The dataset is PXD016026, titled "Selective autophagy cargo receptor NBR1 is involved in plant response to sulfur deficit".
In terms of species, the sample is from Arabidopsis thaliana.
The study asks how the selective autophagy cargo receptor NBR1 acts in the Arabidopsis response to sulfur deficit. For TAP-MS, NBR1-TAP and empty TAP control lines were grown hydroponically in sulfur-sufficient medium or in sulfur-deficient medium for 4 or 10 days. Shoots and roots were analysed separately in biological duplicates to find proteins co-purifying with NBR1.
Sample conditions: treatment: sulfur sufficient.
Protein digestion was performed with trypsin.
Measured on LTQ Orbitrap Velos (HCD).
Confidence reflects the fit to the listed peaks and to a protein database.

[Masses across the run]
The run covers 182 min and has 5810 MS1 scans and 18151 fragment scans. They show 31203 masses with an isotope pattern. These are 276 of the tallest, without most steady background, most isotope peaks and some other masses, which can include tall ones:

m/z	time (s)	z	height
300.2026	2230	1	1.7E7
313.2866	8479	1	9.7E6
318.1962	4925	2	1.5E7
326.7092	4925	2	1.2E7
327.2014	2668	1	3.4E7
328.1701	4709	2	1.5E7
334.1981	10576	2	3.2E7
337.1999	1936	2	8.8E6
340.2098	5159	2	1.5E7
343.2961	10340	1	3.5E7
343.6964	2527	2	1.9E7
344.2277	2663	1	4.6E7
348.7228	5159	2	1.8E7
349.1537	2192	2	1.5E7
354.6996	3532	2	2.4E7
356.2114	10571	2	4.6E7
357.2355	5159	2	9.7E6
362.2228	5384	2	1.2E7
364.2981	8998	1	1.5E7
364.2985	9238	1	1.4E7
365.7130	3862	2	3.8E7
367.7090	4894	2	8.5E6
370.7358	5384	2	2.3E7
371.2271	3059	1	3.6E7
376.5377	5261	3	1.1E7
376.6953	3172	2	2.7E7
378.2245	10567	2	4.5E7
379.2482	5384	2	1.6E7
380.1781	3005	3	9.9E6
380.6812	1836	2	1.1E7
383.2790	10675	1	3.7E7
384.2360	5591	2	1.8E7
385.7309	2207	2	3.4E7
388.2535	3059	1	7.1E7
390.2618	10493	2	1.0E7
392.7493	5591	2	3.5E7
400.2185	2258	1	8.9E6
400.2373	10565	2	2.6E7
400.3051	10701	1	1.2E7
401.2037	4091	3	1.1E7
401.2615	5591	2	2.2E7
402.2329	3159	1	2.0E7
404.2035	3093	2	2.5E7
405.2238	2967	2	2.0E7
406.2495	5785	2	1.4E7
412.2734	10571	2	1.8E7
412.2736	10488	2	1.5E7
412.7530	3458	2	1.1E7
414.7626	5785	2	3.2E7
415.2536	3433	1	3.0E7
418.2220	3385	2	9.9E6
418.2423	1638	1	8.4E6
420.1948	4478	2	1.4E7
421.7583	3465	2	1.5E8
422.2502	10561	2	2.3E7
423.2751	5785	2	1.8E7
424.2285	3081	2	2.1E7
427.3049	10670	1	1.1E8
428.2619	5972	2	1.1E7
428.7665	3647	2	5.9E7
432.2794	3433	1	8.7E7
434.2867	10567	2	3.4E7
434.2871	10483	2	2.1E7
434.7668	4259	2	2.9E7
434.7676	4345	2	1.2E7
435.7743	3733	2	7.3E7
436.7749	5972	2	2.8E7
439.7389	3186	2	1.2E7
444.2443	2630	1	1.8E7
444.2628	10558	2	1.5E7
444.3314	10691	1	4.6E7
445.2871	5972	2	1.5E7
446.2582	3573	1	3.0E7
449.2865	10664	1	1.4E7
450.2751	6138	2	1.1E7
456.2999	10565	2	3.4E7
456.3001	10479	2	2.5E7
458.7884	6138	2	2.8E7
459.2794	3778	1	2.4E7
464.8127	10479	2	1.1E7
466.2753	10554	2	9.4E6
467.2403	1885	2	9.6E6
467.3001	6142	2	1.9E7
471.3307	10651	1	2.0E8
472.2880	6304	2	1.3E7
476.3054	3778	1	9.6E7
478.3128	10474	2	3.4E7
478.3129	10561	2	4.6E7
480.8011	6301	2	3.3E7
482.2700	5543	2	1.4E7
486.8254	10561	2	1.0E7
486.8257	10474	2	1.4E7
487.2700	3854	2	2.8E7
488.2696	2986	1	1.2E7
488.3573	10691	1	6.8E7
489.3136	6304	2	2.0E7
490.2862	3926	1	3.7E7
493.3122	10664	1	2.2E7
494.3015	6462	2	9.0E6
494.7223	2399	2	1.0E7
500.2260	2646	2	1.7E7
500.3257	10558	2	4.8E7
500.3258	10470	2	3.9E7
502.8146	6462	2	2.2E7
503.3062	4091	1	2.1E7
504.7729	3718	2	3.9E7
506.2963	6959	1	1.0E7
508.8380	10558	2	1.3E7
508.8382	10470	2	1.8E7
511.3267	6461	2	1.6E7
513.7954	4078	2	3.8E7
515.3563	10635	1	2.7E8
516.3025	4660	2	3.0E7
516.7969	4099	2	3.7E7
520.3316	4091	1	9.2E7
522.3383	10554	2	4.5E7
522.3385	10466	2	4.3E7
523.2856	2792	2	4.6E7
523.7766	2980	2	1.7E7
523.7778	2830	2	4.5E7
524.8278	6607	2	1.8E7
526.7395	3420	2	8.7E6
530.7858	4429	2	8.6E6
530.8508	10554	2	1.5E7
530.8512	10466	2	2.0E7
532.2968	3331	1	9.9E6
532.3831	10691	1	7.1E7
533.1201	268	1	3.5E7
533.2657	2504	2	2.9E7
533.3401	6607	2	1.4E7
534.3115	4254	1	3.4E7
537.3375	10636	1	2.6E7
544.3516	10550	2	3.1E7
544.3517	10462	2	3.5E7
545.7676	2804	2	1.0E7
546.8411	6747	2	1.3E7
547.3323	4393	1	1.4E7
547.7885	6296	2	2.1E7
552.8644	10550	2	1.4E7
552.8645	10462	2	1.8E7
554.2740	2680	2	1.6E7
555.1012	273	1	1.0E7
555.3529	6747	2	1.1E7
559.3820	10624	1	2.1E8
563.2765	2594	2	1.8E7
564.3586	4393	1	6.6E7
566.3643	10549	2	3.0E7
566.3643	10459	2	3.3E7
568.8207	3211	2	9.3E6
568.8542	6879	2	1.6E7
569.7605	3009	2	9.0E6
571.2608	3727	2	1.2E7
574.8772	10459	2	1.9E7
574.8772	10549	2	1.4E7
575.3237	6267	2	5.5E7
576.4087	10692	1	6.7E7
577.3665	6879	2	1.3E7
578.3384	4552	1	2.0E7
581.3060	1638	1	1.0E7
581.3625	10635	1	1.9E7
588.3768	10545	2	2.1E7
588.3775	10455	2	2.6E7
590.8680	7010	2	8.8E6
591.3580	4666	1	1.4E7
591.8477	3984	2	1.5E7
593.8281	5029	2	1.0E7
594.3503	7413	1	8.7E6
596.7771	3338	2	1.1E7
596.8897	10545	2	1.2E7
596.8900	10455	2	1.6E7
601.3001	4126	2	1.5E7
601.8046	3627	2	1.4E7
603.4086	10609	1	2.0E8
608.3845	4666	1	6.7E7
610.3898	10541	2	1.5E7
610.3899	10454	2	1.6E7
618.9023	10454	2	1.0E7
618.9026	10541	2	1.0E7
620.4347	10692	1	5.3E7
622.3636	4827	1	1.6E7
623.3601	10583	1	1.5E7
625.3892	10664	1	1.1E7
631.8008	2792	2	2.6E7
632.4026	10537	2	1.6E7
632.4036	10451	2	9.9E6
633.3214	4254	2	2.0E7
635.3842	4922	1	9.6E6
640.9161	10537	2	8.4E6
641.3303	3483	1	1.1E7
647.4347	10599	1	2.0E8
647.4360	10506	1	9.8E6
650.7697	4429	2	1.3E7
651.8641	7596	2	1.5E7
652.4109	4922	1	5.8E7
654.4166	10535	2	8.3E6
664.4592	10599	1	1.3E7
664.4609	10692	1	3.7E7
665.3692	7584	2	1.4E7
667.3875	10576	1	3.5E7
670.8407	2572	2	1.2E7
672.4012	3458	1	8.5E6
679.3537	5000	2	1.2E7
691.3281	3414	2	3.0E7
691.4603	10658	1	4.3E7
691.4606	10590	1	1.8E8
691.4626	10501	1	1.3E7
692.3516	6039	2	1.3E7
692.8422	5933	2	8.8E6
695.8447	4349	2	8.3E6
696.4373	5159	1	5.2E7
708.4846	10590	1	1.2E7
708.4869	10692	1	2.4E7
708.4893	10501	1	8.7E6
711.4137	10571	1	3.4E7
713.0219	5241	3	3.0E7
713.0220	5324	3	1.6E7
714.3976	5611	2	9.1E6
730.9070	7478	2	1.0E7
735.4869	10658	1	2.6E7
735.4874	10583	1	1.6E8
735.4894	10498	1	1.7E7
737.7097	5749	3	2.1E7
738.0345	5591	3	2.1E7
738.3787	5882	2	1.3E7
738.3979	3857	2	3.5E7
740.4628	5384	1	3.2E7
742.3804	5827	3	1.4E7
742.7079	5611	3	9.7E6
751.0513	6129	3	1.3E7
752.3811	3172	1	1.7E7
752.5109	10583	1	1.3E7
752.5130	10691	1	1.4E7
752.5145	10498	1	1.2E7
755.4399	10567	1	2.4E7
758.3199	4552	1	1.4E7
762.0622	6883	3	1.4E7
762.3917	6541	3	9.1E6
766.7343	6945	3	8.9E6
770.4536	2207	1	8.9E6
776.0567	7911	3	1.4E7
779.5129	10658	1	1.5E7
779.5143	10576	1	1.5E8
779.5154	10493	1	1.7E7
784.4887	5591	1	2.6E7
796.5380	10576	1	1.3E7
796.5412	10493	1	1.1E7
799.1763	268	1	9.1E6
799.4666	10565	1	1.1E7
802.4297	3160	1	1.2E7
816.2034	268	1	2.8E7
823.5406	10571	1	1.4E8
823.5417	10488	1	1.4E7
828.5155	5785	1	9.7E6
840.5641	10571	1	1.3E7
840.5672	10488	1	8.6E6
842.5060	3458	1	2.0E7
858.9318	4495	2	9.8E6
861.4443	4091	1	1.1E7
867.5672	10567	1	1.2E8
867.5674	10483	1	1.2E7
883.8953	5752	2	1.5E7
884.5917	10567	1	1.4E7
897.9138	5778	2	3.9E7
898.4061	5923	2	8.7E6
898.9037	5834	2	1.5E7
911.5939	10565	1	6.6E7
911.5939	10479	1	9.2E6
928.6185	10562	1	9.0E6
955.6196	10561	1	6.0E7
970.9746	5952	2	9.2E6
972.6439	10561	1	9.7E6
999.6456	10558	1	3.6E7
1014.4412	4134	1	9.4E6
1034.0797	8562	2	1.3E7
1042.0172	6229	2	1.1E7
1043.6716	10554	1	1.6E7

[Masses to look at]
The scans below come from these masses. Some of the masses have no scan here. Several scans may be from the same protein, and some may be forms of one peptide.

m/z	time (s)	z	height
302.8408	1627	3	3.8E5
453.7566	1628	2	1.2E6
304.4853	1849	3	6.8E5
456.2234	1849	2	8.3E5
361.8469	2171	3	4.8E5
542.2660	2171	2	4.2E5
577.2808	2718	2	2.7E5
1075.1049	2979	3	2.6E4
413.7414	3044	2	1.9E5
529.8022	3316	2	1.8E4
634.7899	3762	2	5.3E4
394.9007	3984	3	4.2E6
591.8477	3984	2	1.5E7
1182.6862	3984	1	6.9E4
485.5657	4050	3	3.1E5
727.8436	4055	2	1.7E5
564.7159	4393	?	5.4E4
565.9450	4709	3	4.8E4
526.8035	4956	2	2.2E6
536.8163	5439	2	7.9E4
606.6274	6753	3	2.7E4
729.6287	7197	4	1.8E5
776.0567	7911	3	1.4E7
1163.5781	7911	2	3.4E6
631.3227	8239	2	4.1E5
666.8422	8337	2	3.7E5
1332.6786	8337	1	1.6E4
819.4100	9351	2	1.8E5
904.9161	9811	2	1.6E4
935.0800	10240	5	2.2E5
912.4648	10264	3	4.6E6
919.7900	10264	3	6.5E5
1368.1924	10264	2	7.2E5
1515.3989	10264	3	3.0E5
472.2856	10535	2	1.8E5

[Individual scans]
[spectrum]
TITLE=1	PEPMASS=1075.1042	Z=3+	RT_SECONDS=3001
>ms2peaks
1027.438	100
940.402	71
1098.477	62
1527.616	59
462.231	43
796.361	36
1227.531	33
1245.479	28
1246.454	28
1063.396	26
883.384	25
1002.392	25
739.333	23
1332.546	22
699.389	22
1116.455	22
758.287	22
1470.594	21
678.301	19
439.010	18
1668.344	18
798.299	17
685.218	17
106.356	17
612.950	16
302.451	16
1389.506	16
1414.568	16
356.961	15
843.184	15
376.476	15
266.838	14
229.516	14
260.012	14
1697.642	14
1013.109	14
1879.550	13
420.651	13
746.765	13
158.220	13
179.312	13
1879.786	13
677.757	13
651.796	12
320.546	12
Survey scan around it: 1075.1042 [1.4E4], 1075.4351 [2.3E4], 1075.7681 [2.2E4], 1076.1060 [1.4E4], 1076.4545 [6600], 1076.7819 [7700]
Best hit: GGSGGSHGGGSGFGGESGGSYGGGEEASGSGGGYGGGSGK (very likely)
Fragment assignments: y6+ 462.231; y9+ 739.333; b20-H2O++ 758.287; y10+ 796.361; b11+ 798.299; y11+ 883.384; y12+ 940.402; b13+ 1002.392; y13+ 1027.438; b26++ 1063.396; y14+ 1098.477; b15+ 1116.455; y15+ 1227.531; b16+ 1245.479; b17+ 1332.546; b18+ 1389.506; y18+ 1470.594; y19+ 1527.616

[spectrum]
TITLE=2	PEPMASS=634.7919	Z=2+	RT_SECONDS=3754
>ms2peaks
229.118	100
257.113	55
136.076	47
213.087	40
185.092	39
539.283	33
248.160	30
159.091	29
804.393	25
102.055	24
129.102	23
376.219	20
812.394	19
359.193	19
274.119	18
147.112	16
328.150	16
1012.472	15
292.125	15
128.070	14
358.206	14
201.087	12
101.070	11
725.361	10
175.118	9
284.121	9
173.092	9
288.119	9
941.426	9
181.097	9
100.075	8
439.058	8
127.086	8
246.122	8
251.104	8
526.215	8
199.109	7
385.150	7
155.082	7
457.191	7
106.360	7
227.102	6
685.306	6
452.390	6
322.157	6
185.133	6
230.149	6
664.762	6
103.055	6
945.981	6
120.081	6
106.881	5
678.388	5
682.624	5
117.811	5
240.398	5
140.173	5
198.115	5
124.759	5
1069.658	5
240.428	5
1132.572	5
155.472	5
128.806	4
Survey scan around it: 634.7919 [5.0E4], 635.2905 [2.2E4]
Best hit: [Delta:H(2)C(2)]-TEAESWYQTK (very likely)
Fragment assignments: a1+ 100.075; immonium Q 101.070; immonium E 102.055; b1+ 128.070; y1-H2O+ 129.102; immonium Y 136.076; y1+ 147.112; immonium W 159.091; internal EA-CO 173.092; internal EA 201.087; a2+ 229.118; y2-H2O+ 230.149; internal SW-CO 246.122; y2+ 248.160; b2+ 257.113; internal SW 274.119; internal AES 288.119; b3+ 328.150; y3-H2O+ 358.206; y3-NH3+ 359.193; y3+ 376.219; b4+ 457.191; b5-H2O+ 526.215; y4+ 539.283; y5+ 725.361; y6+ 812.394; y7+ 941.426; y8+ 1012.472

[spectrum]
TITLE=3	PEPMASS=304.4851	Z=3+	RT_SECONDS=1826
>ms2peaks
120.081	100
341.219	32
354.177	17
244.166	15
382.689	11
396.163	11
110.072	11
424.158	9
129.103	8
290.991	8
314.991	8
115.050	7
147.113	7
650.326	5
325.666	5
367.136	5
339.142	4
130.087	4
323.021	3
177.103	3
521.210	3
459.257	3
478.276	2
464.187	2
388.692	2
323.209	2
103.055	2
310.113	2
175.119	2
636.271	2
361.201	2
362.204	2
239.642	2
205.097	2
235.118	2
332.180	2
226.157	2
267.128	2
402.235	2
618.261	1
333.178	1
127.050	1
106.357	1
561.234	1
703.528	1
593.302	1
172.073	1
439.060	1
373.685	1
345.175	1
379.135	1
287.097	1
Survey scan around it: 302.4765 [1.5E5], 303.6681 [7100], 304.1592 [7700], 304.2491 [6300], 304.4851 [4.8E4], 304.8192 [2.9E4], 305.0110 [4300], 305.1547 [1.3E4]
Best hit: FGGGDHPPK (near certain)
Fragment assignments: immonium H 110.072; internal GG 115.050; immonium F 120.081; y1-H2O+ 129.103; y1-NH3+ 130.087; y1+ 147.113; internal GGG 172.073; a2+ 177.103; b2+ 205.097; y2-H2O+ 226.157; internal HP 235.118; y4++ 239.642; y2+ 244.166; internal GGGD 287.097; internal GDH 310.113; y3-H2O+ 323.209; y6++ 325.666; y3+ 341.219; y7-H2O++ 345.175; y7++ 354.177; internal GGDH 367.136; y8-H2O++ 373.685; y8++ 382.689; y4+ 478.276; y5+ 593.302; y6+ 650.326

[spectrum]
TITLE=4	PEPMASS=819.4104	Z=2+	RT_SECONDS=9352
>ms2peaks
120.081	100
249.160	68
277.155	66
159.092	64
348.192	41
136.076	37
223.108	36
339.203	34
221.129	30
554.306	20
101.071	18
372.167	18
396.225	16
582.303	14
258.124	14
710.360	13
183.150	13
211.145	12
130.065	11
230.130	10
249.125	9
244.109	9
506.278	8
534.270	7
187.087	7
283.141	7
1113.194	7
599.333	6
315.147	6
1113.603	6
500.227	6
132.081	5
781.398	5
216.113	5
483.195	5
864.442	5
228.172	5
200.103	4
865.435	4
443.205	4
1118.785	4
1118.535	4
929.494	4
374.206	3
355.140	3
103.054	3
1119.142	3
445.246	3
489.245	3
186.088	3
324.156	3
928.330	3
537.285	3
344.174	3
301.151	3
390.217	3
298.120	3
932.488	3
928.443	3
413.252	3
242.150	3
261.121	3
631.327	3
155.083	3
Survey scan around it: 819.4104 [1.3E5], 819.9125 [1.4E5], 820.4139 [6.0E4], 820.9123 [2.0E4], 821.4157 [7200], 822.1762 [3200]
Best hit: YIAWPLQGWQATFG (near certain)
Fragment assignments: immonium Q 101.071; immonium F 120.081; immonium Y 136.076; immonium W 159.092; internal PL-CO 183.150; internal QG 186.088; internal QA 200.103; internal PL 211.145; internal GW-CO 216.113; internal TF-CO 221.129; y2+ 223.108; internal AW-CO 230.130; internal LQ 242.150; internal GW 244.109; internal TF 249.125; a2+ 249.160; internal AW 258.124; b2+ 277.155; internal QAT-H2O 283.141; internal QAT 301.151; internal WQ 315.147; y3+ 324.156; internal PLQ 339.203; b3+ 348.192; internal QGW 372.167; internal PLQG 396.225; internal GWQA 443.205; internal QGWQ 500.227; a4+ 506.278; b4+ 534.270; internal PLQGW 582.303; b5+ 631.327; internal PLQGWQ 710.360; b8+ 929.494

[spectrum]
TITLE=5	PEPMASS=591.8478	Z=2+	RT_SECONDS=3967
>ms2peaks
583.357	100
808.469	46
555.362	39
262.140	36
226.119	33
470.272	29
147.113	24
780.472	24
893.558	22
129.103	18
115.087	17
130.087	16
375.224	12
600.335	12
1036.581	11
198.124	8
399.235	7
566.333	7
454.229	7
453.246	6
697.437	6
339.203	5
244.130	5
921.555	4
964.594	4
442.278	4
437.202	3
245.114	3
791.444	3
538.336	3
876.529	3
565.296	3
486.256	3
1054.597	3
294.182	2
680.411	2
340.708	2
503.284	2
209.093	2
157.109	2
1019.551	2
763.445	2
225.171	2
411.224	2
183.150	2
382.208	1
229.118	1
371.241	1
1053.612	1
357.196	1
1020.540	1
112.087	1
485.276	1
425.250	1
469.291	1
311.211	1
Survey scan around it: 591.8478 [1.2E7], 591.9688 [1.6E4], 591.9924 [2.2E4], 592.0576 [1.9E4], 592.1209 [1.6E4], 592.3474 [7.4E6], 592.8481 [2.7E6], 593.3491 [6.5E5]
Best hit: RIEAIPQIDK (near certain)
Fragment assignments: immonium R-NH3 112.087; y1-H2O+ 129.103; y1-NH3+ 130.087; y1+ 147.113; internal PQ-CO 198.124; internal PQ 226.119; internal ID 229.118; y2-H2O+ 244.130; y2-NH3+ 245.114; y2+ 262.140; internal IPQ 339.203; b6++ 340.708; a3+ 371.241; y3+ 375.224; b3-NH3+ 382.208; b3+ 399.235; internal EAIP 411.224; a4+ 442.278; b4-NH3+ 453.246; internal PQID 454.229; b4+ 470.272; y4-H2O+ 485.276; y4-NH3+ 486.256; y4+ 503.284; a5+ 555.362; b5-NH3+ 566.333; b5+ 583.357; y5+ 600.335; b6+ 680.411; a7+ 780.472; b7-NH3+ 791.444; b7+ 808.469; a8+ 893.558; b8+ 921.555; b9-NH3+ 1019.551; b9+ 1036.581

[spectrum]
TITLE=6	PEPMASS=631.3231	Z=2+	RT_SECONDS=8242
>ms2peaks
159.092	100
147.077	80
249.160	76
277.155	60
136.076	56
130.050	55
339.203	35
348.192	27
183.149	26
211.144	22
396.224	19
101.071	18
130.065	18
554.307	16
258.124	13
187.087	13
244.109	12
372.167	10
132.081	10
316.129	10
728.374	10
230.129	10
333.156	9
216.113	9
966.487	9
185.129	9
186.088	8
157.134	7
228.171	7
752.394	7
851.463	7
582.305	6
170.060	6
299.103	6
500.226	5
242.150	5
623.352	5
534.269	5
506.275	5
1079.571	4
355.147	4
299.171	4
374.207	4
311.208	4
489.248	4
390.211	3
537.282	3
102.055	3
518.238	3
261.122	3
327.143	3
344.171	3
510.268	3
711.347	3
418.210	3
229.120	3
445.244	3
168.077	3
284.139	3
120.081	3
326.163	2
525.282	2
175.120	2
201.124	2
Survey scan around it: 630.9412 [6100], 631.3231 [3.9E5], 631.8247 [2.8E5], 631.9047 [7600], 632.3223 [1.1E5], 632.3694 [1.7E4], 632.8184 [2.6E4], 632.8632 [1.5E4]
Compared with scan 4, this peptide measures about 376.17 Da lighter. The peaks in common include that scan's b2+, b3+ and b4+.
Best hit: YIAWPLQGWQ (near certain)
Fragment assignments: immonium Q 101.071; y1-NH3+ 130.050; immonium Y 136.076; y1+ 147.077; internal IA-CO 157.134; immonium W 159.092; internal PL-CO 183.149; internal IA 185.129; internal QG 186.088; internal PL 211.144; internal GW-CO 216.113; internal AW-CO 230.129; internal LQ 242.150; internal GW 244.109; a2+ 249.160; internal AW 258.124; b2+ 277.155; internal WP 284.139; internal LQG 299.171; y2-NH3+ 316.129; y2+ 333.156; internal PLQ 339.203; b3+ 348.192; y3-H2O+ 372.167; internal PLQG 396.224; y4-H2O+ 500.226; a4+ 506.275; y4+ 518.238; internal WPLQ 525.282; b4+ 534.269; internal PLQGW 582.305; y6-NH3+ 711.347; y6+ 728.374

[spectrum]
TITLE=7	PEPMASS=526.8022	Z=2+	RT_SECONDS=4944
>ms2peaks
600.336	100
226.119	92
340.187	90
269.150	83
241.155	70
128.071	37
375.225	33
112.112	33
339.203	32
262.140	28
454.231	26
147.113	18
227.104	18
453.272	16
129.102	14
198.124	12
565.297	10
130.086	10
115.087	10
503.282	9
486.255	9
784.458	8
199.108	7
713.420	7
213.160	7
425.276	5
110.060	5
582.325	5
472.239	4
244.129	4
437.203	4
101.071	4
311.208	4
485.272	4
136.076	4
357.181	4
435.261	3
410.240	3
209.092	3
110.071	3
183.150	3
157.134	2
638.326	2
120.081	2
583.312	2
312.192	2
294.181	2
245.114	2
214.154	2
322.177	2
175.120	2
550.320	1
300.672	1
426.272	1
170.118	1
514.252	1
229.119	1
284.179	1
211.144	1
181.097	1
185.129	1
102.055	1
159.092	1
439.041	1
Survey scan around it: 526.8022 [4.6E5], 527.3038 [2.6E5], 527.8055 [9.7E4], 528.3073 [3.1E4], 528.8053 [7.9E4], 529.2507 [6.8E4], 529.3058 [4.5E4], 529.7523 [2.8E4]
Relative to scan 5, this peptide measures about 130.09 Da lighter. Recurring here: scan 5's y1+, y2+, y3+, y4+ and y5+. Shifted by that mass: scan 5's b3+ to 269.150 (b2+ here), b4+ to 340.187 (b3+ here), b5+ to 453.272 (b4+ here), b6+ to 550.320 (b5+ here).
Best hit: [Delta:H(2)C(2)]-IEAIPQIDK (very likely)
Fragment assignments: immonium Q 101.071; immonium E 102.055; a1+ 112.112; y1-H2O+ 129.102; y1-NH3+ 130.086; y1+ 147.113; internal AI-CO 157.134; internal IP-CO 183.150; internal AI 185.129; internal PQ-CO 198.124; internal IP 211.144; internal PQ 226.119; internal ID 229.119; a2+ 241.155; y2-H2O+ 244.129; y2-NH3+ 245.114; y2+ 262.140; b2+ 269.150; y5++ 300.672; a3+ 312.192; b3-H2O+ 322.177; internal IPQ 339.203; b3+ 340.187; y3+ 375.225; internal AIPQ 410.240; a4+ 425.276; b4-H2O+ 435.261; b4+ 453.272; internal PQID 454.231; y4-H2O+ 485.272; y4-NH3+ 486.255; y4+ 503.282; b5+ 550.320; y5-H2O+ 582.325; y5-NH3+ 583.312; y5+ 600.336; y6+ 713.420; y7+ 784.458

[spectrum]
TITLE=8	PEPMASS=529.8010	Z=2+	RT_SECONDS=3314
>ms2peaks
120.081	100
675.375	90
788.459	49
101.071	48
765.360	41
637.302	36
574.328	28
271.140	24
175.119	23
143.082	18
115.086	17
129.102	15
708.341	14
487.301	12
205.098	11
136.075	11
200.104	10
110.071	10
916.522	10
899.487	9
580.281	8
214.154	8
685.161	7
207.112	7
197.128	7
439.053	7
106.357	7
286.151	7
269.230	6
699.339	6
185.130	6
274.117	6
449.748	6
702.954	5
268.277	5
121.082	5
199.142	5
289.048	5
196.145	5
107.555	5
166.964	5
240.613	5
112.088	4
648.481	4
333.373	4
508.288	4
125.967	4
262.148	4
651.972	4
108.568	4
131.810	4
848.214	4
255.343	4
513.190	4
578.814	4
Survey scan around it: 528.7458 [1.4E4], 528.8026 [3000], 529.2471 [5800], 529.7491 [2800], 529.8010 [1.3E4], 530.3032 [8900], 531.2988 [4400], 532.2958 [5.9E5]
Best hit: AAQITSALQR (near certain)
Fragment assignments: immonium Q 101.071; immonium R-NH3 112.088; a2+ 115.086; b2+ 143.082; y1+ 175.119; b3+ 271.140; y2-NH3+ 286.151; y4+ 487.301; y5+ 574.328; y6+ 675.375; y7+ 788.459; y8-NH3+ 899.487; y8+ 916.522

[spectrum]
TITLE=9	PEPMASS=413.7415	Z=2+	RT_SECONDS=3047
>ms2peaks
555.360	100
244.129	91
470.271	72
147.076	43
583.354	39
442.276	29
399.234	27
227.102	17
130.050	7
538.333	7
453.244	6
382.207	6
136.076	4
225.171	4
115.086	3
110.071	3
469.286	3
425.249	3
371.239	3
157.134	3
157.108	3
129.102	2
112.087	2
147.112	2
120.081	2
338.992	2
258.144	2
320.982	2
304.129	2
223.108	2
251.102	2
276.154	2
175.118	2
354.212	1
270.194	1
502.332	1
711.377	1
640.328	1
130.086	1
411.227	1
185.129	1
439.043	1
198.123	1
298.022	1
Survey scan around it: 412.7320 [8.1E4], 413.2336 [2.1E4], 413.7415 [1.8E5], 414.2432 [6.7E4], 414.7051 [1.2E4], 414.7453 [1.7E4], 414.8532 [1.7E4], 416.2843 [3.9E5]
Compared with scan 5, this peptide measures about 356.21 Da lighter. Recurring here: that scan's b3+, b4+ and b5+. Shifted by that mass: scan 5's y4+ to 147.076 (y1+ here), y5+ to 244.129 (y2+ here).
Best hit: RIEAIPQ (near certain)
Fragment assignments: immonium R-NH3 112.087; y1-NH3+ 130.050; y1+ 147.076; internal AI-CO 157.134; internal AI 185.129; y2-NH3+ 227.102; y2+ 244.129; b2+ 270.194; a3+ 371.239; b3-NH3+ 382.207; b3+ 399.234; y4-NH3+ 411.227; a4+ 442.276; b4-NH3+ 453.244; b4+ 470.271; a5+ 555.360; b5+ 583.354

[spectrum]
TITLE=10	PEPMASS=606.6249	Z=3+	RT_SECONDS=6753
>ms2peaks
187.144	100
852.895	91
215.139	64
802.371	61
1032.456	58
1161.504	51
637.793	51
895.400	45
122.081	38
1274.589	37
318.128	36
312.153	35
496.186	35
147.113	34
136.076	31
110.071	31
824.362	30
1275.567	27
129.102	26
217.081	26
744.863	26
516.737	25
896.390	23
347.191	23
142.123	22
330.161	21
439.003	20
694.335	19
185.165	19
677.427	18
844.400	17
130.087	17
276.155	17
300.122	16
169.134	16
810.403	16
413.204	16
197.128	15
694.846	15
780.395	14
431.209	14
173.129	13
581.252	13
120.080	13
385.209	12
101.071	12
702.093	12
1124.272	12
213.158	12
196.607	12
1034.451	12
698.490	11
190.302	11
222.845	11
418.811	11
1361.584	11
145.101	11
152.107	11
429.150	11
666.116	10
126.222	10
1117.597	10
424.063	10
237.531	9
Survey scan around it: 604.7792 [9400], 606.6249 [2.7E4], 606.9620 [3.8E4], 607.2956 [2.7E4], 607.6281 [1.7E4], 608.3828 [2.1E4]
Best hit: ITDTILEHASQIC[Methylthio]AEK (very likely)
Fragment assignments: immonium Q 101.071; immonium H 110.071; y1-H2O+ 129.102; y1-NH3+ 130.087; y1+ 147.113; a2+ 187.144; b2-H2O+ 197.128; b2+ 215.139; internal TD 217.081; y2+ 276.155; b3-H2O+ 312.153; internal TDT 318.128; b3+ 330.161; y3+ 347.191; b4-H2O+ 413.204; b4+ 431.209; y4+ 496.186; y9++ 516.737; y10++ 581.252; y11++ 637.793; y12++ 694.335; y13++ 744.863; y14++ 802.371; y7+ 824.362; y15++ 852.895; y8+ 895.400; y9+ 1032.456; y10+ 1161.504; y11+ 1274.589

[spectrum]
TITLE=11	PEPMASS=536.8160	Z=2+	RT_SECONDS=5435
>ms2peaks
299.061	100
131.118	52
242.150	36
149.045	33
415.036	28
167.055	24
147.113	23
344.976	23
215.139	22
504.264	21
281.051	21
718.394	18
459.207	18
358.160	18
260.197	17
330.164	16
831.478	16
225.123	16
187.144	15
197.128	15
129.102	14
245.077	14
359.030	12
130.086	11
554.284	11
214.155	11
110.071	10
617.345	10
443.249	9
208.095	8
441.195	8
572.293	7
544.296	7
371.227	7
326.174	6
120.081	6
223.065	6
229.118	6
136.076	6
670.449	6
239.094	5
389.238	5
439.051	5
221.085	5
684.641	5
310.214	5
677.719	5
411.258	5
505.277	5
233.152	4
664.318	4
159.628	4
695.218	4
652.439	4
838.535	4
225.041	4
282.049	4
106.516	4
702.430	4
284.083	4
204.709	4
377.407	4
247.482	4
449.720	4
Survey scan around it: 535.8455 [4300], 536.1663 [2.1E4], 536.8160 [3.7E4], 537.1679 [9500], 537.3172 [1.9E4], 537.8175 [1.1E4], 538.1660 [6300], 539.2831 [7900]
Best hit: LQLTIDEIK (near certain)
Fragment assignments: y1-H2O+ 129.102; y1-NH3+ 130.086; y1+ 147.113; a2+ 214.155; b2-NH3+ 225.123; b2+ 242.150; y2+ 260.197; internal TID 330.164; internal IDE 358.160; y3-H2O+ 371.227; y3+ 389.238; internal LTID 443.249; internal TIDE 459.207; y4+ 504.264; y5+ 617.345; y6+ 718.394; y7+ 831.478

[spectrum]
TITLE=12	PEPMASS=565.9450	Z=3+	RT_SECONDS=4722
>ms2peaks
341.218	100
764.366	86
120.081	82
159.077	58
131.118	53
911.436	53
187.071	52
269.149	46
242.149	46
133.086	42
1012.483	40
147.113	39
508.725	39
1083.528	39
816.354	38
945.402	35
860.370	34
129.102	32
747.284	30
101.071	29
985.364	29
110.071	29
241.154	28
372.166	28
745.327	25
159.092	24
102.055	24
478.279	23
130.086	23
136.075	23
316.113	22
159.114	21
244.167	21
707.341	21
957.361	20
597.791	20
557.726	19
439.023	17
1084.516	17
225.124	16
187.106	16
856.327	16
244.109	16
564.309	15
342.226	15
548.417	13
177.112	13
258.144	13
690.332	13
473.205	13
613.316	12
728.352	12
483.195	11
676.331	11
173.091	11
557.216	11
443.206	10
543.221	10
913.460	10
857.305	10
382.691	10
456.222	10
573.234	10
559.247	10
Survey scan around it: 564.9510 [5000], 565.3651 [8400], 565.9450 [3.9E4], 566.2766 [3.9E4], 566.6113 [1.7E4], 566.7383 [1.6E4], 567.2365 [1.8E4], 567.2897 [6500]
Compared with scan 3, this peptide measures about 784.38 Da heavier. Shared peaks include scan 3's y1+, y2+, y3+, y4+ and y8++.
Best hit: LQGWQATFGGGDHPPK (near certain)
Fragment assignments: immonium Q 101.071; immonium H 110.071; immonium F 120.081; y1-H2O+ 129.102; y1-NH3+ 130.086; y1+ 147.113; immonium W 159.092; internal AT 173.091; b2-NH3+ 225.124; b2+ 242.149; internal GW 244.109; y2+ 244.167; y3+ 341.218; internal QGW 372.166; y8++ 382.691; internal GWQA 443.206; y9++ 456.222; y4+ 478.279; y12-NH3++ 597.791; b5+ 613.316; y7-NH3+ 690.332; y7+ 707.341; y8+ 764.366; y9+ 911.436; y10+ 1012.483; y11+ 1083.528

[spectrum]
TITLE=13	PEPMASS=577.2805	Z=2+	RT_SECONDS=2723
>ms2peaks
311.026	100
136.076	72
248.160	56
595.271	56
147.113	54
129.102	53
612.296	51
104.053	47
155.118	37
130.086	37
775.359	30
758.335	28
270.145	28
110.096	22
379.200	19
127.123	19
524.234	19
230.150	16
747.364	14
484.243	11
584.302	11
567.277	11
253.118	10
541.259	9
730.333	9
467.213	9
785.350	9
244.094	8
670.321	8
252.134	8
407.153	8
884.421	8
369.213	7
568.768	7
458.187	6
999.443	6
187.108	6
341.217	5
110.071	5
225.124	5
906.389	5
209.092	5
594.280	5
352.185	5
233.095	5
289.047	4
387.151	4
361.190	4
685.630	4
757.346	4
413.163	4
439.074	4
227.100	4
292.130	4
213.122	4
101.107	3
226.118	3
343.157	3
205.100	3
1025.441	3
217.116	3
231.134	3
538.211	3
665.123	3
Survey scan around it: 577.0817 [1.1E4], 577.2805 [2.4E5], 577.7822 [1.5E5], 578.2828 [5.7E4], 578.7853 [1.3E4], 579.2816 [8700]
Best hit: [Delta:H(2)C(2)]-KDVDGAYMTK (very likely)
Fragment assignments: immonium K 101.107; immonium M 104.053; a1+ 127.123; y1-H2O+ 129.102; y1-NH3+ 130.086; immonium Y 136.076; y1+ 147.113; b1+ 155.118; internal MT-CO 205.100; y2-H2O+ 230.150; y2-NH3+ 231.134; internal MT 233.095; internal DGA 244.094; y2+ 248.160; b2-H2O+ 252.134; b2-NH3+ 253.118; b2+ 270.145; internal GAY 292.130; a3+ 341.217; b3-NH3+ 352.185; y3-H2O+ 361.190; b3+ 369.213; y3+ 379.200; internal DVDG 387.151; internal DGAY 407.153; b4-NH3+ 467.213; b4+ 484.243; b5-NH3+ 524.234; b5+ 541.259; precursor-NH3++ 568.768; a6+ 584.302; b6-H2O+ 594.280; b6-NH3+ 595.271; b6+ 612.296; y6+ 670.321; a7+ 747.364; b7-H2O+ 757.346; b7-NH3+ 758.335; b7+ 775.359; y7+ 785.350; y8+ 884.421; b8+ 906.389; y9+ 999.443

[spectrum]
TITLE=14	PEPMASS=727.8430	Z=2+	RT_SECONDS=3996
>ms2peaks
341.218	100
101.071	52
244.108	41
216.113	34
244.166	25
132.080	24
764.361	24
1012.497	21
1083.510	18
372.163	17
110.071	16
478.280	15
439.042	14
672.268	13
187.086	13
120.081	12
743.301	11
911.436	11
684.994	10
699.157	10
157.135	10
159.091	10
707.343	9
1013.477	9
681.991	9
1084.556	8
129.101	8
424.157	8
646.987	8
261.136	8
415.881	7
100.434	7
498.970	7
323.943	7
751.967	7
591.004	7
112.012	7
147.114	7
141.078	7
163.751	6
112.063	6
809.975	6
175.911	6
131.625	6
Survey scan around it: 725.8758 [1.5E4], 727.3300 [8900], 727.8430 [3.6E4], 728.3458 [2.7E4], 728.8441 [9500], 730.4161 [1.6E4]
Against scan 12, the neutral mass is about 241.14 Da lighter. The peaks in common include that scan's y2+, y3+, y4+, y7+, y8+, y9+, y10+ and y11+.
Best hit: GWQATFGGGDHPPK (near certain)
Fragment assignments: immonium Q 101.071; immonium H 110.071; immonium F 120.081; y1-H2O+ 129.101; y1+ 147.114; immonium W 159.091; a2+ 216.113; b2+ 244.108; y2+ 244.166; y3+ 341.218; b3+ 372.163; y4+ 478.280; y7+ 707.343; y8+ 764.361; y9+ 911.436; y10+ 1012.497; y11+ 1083.510

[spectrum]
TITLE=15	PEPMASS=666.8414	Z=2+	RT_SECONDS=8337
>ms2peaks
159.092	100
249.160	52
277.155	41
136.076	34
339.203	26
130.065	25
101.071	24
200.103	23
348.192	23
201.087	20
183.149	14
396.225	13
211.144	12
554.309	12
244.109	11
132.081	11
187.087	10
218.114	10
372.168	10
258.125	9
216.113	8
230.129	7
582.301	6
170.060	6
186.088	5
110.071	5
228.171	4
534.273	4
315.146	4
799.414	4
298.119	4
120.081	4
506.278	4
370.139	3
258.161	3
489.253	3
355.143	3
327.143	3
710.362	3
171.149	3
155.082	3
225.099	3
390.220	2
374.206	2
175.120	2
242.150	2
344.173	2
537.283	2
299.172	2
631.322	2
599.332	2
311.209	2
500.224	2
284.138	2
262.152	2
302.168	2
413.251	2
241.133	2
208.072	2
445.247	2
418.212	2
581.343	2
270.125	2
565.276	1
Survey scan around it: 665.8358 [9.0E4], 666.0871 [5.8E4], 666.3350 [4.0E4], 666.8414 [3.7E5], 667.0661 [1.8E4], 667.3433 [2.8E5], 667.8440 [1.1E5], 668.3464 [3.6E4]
Compared with scan 6, this peptide measures about 71.04 Da heavier. Recurring here: scan 6's b2+, b3+ and b4+. Moved by the same mass: that scan's y1+ to 218.114 (y2+ here), y6+ to 799.414 (y7+ here).
Best hit: YIAWPLQGWQA (near certain)
Fragment assignments: immonium Q 101.071; immonium Y 136.076; immonium W 159.092; internal PL-CO 183.149; internal QG 186.088; y2-H2O+ 200.103; y2-NH3+ 201.087; internal PL 211.144; internal GW-CO 216.113; y2+ 218.114; internal AW-CO 230.129; internal LQ 242.150; internal GW 244.109; a2+ 249.160; internal AW 258.125; b2+ 277.155; internal WP 284.138; internal LQG 299.172; internal WQ 315.146; internal PLQ 339.203; b3+ 348.192; internal QGW 372.168; internal PLQG 396.225; internal QGWQ 500.224; a4+ 506.278; b4+ 534.273; internal PLQGW 582.301; b5+ 631.322; internal PLQGWQ 710.362; y7+ 799.414

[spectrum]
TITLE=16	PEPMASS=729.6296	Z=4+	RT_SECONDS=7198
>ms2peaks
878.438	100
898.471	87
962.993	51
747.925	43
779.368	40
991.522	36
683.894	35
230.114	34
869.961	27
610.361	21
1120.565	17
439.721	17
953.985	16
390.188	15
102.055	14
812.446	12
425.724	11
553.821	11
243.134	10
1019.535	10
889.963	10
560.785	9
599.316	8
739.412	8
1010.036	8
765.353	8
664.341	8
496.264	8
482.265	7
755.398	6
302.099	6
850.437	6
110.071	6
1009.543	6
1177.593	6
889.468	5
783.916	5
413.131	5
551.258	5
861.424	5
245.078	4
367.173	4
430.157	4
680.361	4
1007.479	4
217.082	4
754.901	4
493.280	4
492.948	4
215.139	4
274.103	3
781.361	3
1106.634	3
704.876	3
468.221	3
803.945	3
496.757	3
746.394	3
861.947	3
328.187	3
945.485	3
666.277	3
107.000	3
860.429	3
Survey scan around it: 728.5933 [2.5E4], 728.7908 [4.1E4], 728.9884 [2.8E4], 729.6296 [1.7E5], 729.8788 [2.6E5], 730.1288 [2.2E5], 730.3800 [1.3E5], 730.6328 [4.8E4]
Best hit: unidentified

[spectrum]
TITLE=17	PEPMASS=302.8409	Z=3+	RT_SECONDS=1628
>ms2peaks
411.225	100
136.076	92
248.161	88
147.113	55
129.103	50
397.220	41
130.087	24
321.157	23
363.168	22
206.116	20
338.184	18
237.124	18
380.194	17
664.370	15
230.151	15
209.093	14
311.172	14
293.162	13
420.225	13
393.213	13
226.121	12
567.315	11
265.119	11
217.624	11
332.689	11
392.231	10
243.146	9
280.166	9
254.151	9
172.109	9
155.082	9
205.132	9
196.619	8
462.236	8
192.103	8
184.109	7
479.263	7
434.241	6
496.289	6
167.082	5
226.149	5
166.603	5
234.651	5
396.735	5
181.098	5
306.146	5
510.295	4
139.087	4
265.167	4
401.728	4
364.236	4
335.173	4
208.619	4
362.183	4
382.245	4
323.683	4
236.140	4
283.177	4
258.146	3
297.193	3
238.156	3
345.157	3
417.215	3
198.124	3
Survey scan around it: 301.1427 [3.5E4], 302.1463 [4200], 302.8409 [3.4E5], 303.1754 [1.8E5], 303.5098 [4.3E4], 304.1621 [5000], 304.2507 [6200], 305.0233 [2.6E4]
Best hit: NKPGVYTK (near certain)
Fragment assignments: y1-H2O+ 129.103; y1-NH3+ 130.087; immonium Y 136.076; y1+ 147.113; internal PG 155.082; y3++ 206.116; b2-NH3+ 226.121; y2-H2O+ 230.151; internal YT-CO 237.124; b2+ 243.146; y2+ 248.161; internal PGV 254.151; internal YT 265.119; internal KPG 283.177; y6-H2O++ 323.683; y6++ 332.689; b4-NH3+ 380.194; internal KPGV 382.245; y3-H2O+ 393.213; y7++ 396.735; b4+ 397.220; y3+ 411.225; internal PGVY 417.215; b5-NH3+ 479.263; b5+ 496.289; y4+ 510.295; y5+ 567.315; y6+ 664.370

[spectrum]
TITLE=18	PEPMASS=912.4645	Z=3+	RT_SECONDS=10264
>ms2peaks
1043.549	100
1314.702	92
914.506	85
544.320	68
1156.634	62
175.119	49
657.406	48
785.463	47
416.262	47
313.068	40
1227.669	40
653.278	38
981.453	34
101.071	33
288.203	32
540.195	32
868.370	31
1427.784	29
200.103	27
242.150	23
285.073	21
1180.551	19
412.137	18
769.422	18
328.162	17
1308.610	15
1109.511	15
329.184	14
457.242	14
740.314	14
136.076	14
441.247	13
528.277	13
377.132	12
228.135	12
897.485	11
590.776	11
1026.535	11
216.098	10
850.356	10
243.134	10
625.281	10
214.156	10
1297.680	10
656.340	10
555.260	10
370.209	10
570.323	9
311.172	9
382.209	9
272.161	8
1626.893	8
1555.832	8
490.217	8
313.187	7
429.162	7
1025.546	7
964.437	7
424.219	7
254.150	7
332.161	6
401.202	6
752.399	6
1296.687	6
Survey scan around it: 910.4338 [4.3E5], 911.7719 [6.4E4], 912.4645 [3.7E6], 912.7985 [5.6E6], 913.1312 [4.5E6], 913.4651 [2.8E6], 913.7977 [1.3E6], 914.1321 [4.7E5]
Best hit: YC[Methylthio]VQLSQIQAQISALEEQLQQIR (near certain)
Fragment assignments: immonium Q 101.071; immonium Y 136.076; y1+ 175.119; internal QA 200.103; internal QL-CO 214.156; internal SQ 216.098; internal VQ 228.135; internal QL 242.150; internal LE 243.134; internal ISA-H2O 254.150; internal ISA 272.161; a2+ 285.073; y2+ 288.203; internal QLS-H2O 311.172; b2+ 313.068; internal IQA 313.187; internal QAQ 328.162; internal QLS 329.184; internal QIQ 370.209; internal C[Methylthio]VQ 377.132; internal SALE 401.202; b3+ 412.137; y3+ 416.262; internal QIQA 441.247; internal QLSQ 457.242; internal C[Methylthio]VQL 490.217; b4+ 540.195; y4+ 544.320; a5+ 625.281; b5+ 653.278; y5+ 657.406; b6+ 740.314; y13-H2O++ 769.422; y6+ 785.463; b7-H2O+ 850.356; b7+ 868.370; y7-NH3+ 897.485; y7+ 914.506; b8-NH3+ 964.437; b8+ 981.453; y8-H2O+ 1025.546; y8+ 1043.549; b9+ 1109.511; y9+ 1156.634; b10+ 1180.551; y10+ 1227.669; y11-H2O+ 1296.687; y11-NH3+ 1297.680; b11+ 1308.610; y11+ 1314.702; y12+ 1427.784; y13+ 1555.832; y14+ 1626.893

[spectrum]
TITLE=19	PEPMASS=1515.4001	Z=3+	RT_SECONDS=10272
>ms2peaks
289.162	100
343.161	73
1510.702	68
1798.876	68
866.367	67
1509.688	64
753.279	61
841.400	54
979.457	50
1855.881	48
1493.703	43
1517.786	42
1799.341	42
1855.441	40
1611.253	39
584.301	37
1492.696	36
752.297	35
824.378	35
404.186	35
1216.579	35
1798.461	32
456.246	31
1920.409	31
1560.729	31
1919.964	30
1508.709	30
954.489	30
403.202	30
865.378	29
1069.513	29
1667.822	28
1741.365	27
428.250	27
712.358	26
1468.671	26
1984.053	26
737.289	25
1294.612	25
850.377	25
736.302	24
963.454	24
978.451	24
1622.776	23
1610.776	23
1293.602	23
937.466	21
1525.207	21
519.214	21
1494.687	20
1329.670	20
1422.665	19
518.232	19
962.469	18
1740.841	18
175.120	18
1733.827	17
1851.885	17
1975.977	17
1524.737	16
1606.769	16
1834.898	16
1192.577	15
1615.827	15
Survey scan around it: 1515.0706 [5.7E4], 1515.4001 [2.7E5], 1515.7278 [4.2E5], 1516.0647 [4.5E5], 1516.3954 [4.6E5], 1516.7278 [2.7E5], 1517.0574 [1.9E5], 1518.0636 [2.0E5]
Best hit: LDNLQQEIDFLTALYQAELSQMQTQISETNVILSM[Oxidation]DN[Deamidated]NR (very likely)
Fragment assignments: y1+ 175.120; y2+ 289.162; b3+ 343.161; y3+ 404.186; a4+ 428.250; b4+ 456.246; y4+ 519.214; b5+ 584.301; b6+ 712.358; y6+ 753.279; b7-NH3+ 824.378; b7+ 841.400; y7+ 866.367; b8-NH3+ 937.466; b8+ 954.489; y8+ 979.457; b9+ 1069.513; y10+ 1192.577; b10+ 1216.579; y11+ 1293.602; y11+ isotope 1294.612; b11+ 1329.670; y12+ 1422.665; y13+ 1509.688; y13+ isotope 1510.702; y14+ 1622.776; y15-NH3+ 1733.827; y16+ 1851.885

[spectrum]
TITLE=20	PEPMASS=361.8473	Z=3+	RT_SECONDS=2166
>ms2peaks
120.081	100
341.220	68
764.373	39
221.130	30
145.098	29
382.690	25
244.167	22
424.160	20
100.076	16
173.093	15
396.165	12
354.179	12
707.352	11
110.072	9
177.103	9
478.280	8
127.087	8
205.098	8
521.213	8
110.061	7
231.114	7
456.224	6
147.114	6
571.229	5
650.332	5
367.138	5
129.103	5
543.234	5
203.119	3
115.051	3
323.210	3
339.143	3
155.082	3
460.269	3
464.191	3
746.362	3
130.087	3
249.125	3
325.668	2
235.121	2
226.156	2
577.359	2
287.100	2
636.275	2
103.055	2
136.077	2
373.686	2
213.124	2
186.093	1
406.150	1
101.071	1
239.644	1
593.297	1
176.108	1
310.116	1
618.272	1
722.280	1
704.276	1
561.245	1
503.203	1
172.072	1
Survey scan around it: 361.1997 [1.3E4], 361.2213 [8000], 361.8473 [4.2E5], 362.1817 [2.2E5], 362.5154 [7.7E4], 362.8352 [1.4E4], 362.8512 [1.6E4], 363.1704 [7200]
Relative to scan 3, this peptide measures about 172.09 Da heavier. Shared peaks include that scan's y2+, y3+, y4+, y4++, y6+, y6++, y7++ and y8++.
Best hit: ATFGGGDHPPK (near certain)
Fragment assignments: immonium H 110.072; internal GG 115.051; immonium F 120.081; y1-H2O+ 129.103; y1-NH3+ 130.087; a2+ 145.098; y1+ 147.114; b2-H2O+ 155.082; internal GGG 172.072; b2+ 173.093; internal FG-CO 177.103; internal FG 205.098; internal TF-CO 221.130; y2-H2O+ 226.156; internal TF-H2O 231.114; internal HP 235.121; y4++ 239.644; y2+ 244.167; internal TF 249.125; internal GGGD 287.100; internal GDH 310.116; y3-H2O+ 323.210; y6++ 325.668; y3+ 341.220; y7++ 354.179; internal GGDH 367.138; y8-H2O++ 373.686; y8++ 382.690; y9++ 456.224; y4-H2O+ 460.269; y4+ 478.280; y6+ 650.332; y7+ 707.352; y8-H2O+ 746.362; y8+ 764.373

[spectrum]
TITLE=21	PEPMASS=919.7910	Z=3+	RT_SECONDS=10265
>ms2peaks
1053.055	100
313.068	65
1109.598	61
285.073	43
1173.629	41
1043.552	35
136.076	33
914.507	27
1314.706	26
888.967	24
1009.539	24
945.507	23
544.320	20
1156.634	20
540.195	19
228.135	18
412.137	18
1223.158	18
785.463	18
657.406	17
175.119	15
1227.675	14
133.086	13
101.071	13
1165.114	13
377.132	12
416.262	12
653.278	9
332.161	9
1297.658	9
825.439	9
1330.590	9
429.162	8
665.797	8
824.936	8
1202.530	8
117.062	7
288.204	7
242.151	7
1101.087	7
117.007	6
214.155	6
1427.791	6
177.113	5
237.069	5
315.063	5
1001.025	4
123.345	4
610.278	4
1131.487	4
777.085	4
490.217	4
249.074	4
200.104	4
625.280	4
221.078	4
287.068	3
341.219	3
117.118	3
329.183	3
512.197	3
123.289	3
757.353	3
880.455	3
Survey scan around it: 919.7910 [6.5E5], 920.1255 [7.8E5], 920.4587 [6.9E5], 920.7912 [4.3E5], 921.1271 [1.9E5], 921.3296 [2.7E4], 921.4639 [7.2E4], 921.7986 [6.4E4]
Best hit: none found

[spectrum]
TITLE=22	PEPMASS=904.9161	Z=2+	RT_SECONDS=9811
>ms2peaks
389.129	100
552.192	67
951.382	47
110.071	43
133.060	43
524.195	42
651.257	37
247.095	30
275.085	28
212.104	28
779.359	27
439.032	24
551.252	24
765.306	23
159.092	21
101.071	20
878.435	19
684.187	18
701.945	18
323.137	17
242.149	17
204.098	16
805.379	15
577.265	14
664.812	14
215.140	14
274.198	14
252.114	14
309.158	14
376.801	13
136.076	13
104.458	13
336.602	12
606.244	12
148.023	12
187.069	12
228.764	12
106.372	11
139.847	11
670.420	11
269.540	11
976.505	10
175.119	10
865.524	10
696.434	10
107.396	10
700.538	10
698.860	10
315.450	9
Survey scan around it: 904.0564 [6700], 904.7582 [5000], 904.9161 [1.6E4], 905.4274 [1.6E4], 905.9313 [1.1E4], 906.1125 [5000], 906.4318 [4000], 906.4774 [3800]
Best hit: [Delta:H(2)C(2)]-VC[Methylthio]NYVNWIQQTIAAN (very likely)
Fragment assignments: immonium Q 101.071; y1+ 133.060; immonium Y 136.076; immonium W 159.092; y2-NH3+ 187.069; y2+ 204.098; internal TI 215.140; internal IQ 242.149; a2+ 247.095; b2+ 275.085; b3+ 389.129; a4+ 524.195; b4+ 552.192; b5+ 651.257; b6+ 765.306; b7+ 951.382

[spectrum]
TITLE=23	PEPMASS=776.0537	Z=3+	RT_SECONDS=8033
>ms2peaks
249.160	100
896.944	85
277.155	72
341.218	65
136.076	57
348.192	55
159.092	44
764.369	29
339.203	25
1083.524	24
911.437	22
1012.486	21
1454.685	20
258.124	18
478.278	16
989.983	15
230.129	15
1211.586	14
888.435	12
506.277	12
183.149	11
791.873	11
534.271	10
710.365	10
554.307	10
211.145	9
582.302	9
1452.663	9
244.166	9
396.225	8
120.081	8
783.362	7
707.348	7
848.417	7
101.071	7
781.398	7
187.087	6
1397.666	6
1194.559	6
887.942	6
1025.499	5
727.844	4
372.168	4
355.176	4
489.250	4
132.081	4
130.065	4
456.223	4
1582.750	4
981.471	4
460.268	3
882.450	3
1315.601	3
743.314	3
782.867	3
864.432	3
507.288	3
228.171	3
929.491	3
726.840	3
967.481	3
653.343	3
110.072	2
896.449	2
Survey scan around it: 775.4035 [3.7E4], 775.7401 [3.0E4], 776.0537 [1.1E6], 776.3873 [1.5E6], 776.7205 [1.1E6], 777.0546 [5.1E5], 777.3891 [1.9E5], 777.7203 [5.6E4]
Relative to scan 12, this peptide measures about 630.33 Da heavier. Shared peaks include scan 12's y3+, y4+, y7+, y8+, y9+, y9++, y10+ and y11+.
Best hit: YIAWPLQGWQATFGGGDHPPK (near certain)
Fragment assignments: immonium Q 101.071; immonium H 110.072; immonium F 120.081; immonium Y 136.076; immonium W 159.092; internal PL-CO 183.149; internal PL 211.145; internal AW-CO 230.129; y2+ 244.166; a2+ 249.160; internal AW 258.124; b2+ 277.155; internal PLQ 339.203; y3+ 341.218; b3+ 348.192; internal AWP 355.176; internal QGW 372.168; internal PLQG 396.225; y9++ 456.223; y4-H2O+ 460.268; y4+ 478.278; a4+ 506.277; b4+ 534.271; internal PLQGW 582.302; y7+ 707.348; internal PLQGWQ 710.365; y14++ 727.844; y8+ 764.369; y15-H2O++ 782.867; y15-NH3++ 783.362; y15++ 791.873; y16++ 848.417; y17-H2O++ 887.942; y17-NH3++ 888.435; y17++ 896.944; y9+ 911.437; b8+ 929.491; y18-NH3++ 981.471; y18++ 989.983; y10+ 1012.486; y19++ 1025.499; y11+ 1083.524; y12-NH3+ 1194.559; y12+ 1211.586; y13+ 1397.666; y14+ 1454.685; y15+ 1582.750

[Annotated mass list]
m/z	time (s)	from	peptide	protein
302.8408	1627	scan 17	NKPGVYTK	Trypsin (P00761) of Sus scrofa, a contaminant
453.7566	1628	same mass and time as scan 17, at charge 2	NKPGVYTK	Trypsin (P00761) of Sus scrofa, a contaminant
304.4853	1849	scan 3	FGGGDHPPK	Glutathione S-transferase class-mu 26 kDa isozyme (P08515)
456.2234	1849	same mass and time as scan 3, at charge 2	FGGGDHPPK	Glutathione S-transferase class-mu 26 kDa isozyme (P08515)
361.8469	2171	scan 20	ATFGGGDHPPK	Glutathione S-transferase class-mu 26 kDa isozyme (P08515)
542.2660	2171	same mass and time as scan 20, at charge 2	ATFGGGDHPPK	Glutathione S-transferase class-mu 26 kDa isozyme (P08515)
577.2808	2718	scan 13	[Delta:H(2)C(2)]-KDVDGAYMTK	-
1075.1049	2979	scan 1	GGSGGSHGGGSGFGGESGGSYGGGEEASGSGGGYGGGSGK	-
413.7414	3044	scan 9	RIEAIPQ	Glutathione S-transferase class-mu 26 kDa isozyme (P08515)
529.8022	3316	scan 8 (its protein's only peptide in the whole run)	AAQITSALQR	SHM7 (rests on one peptide)
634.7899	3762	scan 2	[Delta:H(2)C(2)]-TEAESWYQTK	-
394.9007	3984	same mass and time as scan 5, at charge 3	RIEAIPQIDK	Glutathione S-transferase class-mu 26 kDa isozyme (P08515)
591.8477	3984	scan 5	RIEAIPQIDK	Glutathione S-transferase class-mu 26 kDa isozyme (P08515)
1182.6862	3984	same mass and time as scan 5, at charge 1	RIEAIPQIDK	Glutathione S-transferase class-mu 26 kDa isozyme (P08515)
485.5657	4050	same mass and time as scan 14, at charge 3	GWQATFGGGDHPPK	Glutathione S-transferase class-mu 26 kDa isozyme (P08515)
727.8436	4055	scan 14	GWQATFGGGDHPPK	Glutathione S-transferase class-mu 26 kDa isozyme (P08515)
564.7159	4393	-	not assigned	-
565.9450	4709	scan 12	LQGWQATFGGGDHPPK	Glutathione S-transferase class-mu 26 kDa isozyme (P08515)
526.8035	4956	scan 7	[Delta:H(2)C(2)]-IEAIPQIDK	Glutathione S-transferase class-mu 26 kDa isozyme (P08515)
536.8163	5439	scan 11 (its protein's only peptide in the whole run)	LQLTIDEIK	TPS25 (rests on one peptide)
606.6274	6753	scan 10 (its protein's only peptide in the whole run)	ITDTILEHASQIC[Methylthio]AEK	F21M12.12 (rests on one peptide)
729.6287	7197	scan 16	not assigned	-
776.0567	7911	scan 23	YIAWPLQGWQATFGGGDHPPK	Glutathione S-transferase class-mu 26 kDa isozyme (P08515)
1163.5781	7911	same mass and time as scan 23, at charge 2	YIAWPLQGWQATFGGGDHPPK	Glutathione S-transferase class-mu 26 kDa isozyme (P08515)
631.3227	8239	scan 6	YIAWPLQGWQ	Glutathione S-transferase class-mu 26 kDa isozyme (P08515)
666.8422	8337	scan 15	YIAWPLQGWQA	Glutathione S-transferase class-mu 26 kDa isozyme (P08515)
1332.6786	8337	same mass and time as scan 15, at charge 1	YIAWPLQGWQA	Glutathione S-transferase class-mu 26 kDa isozyme (P08515)
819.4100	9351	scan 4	YIAWPLQGWQATFG	Glutathione S-transferase class-mu 26 kDa isozyme (P08515)
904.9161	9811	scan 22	[Delta:H(2)C(2)]-VC[Methylthio]NYVNWIQQTIAAN	Trypsin (P00761) of Sus scrofa, a contaminant
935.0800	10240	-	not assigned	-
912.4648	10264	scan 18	YC[Methylthio]VQLSQIQAQISALEEQLQQIR	-
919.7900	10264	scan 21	not assigned	-
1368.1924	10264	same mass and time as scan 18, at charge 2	YC[Methylthio]VQLSQIQAQISALEEQLQQIR	-
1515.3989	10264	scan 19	LDNLQQEIDFLTALYQAELSQMQTQISETNVILSM[Oxidation]DN[Deamidated]NR	-
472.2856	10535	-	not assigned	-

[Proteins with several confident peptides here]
- Scans 3, 4, 5, 6, 7, 9, 12, 14, 15, 20 and 23: 11 peptides of Glutathione S-transferase class-mu 26 kDa isozyme (P08515, Schistosoma japonicum). These scans cover residues 182-191 and 198-218 of its 218 residues.
- Scans 17 and 22: 2 peptides of Trypsin (P00761, Sus scrofa), a common contaminant. These scans cover residues 209-231 of its 231 residues.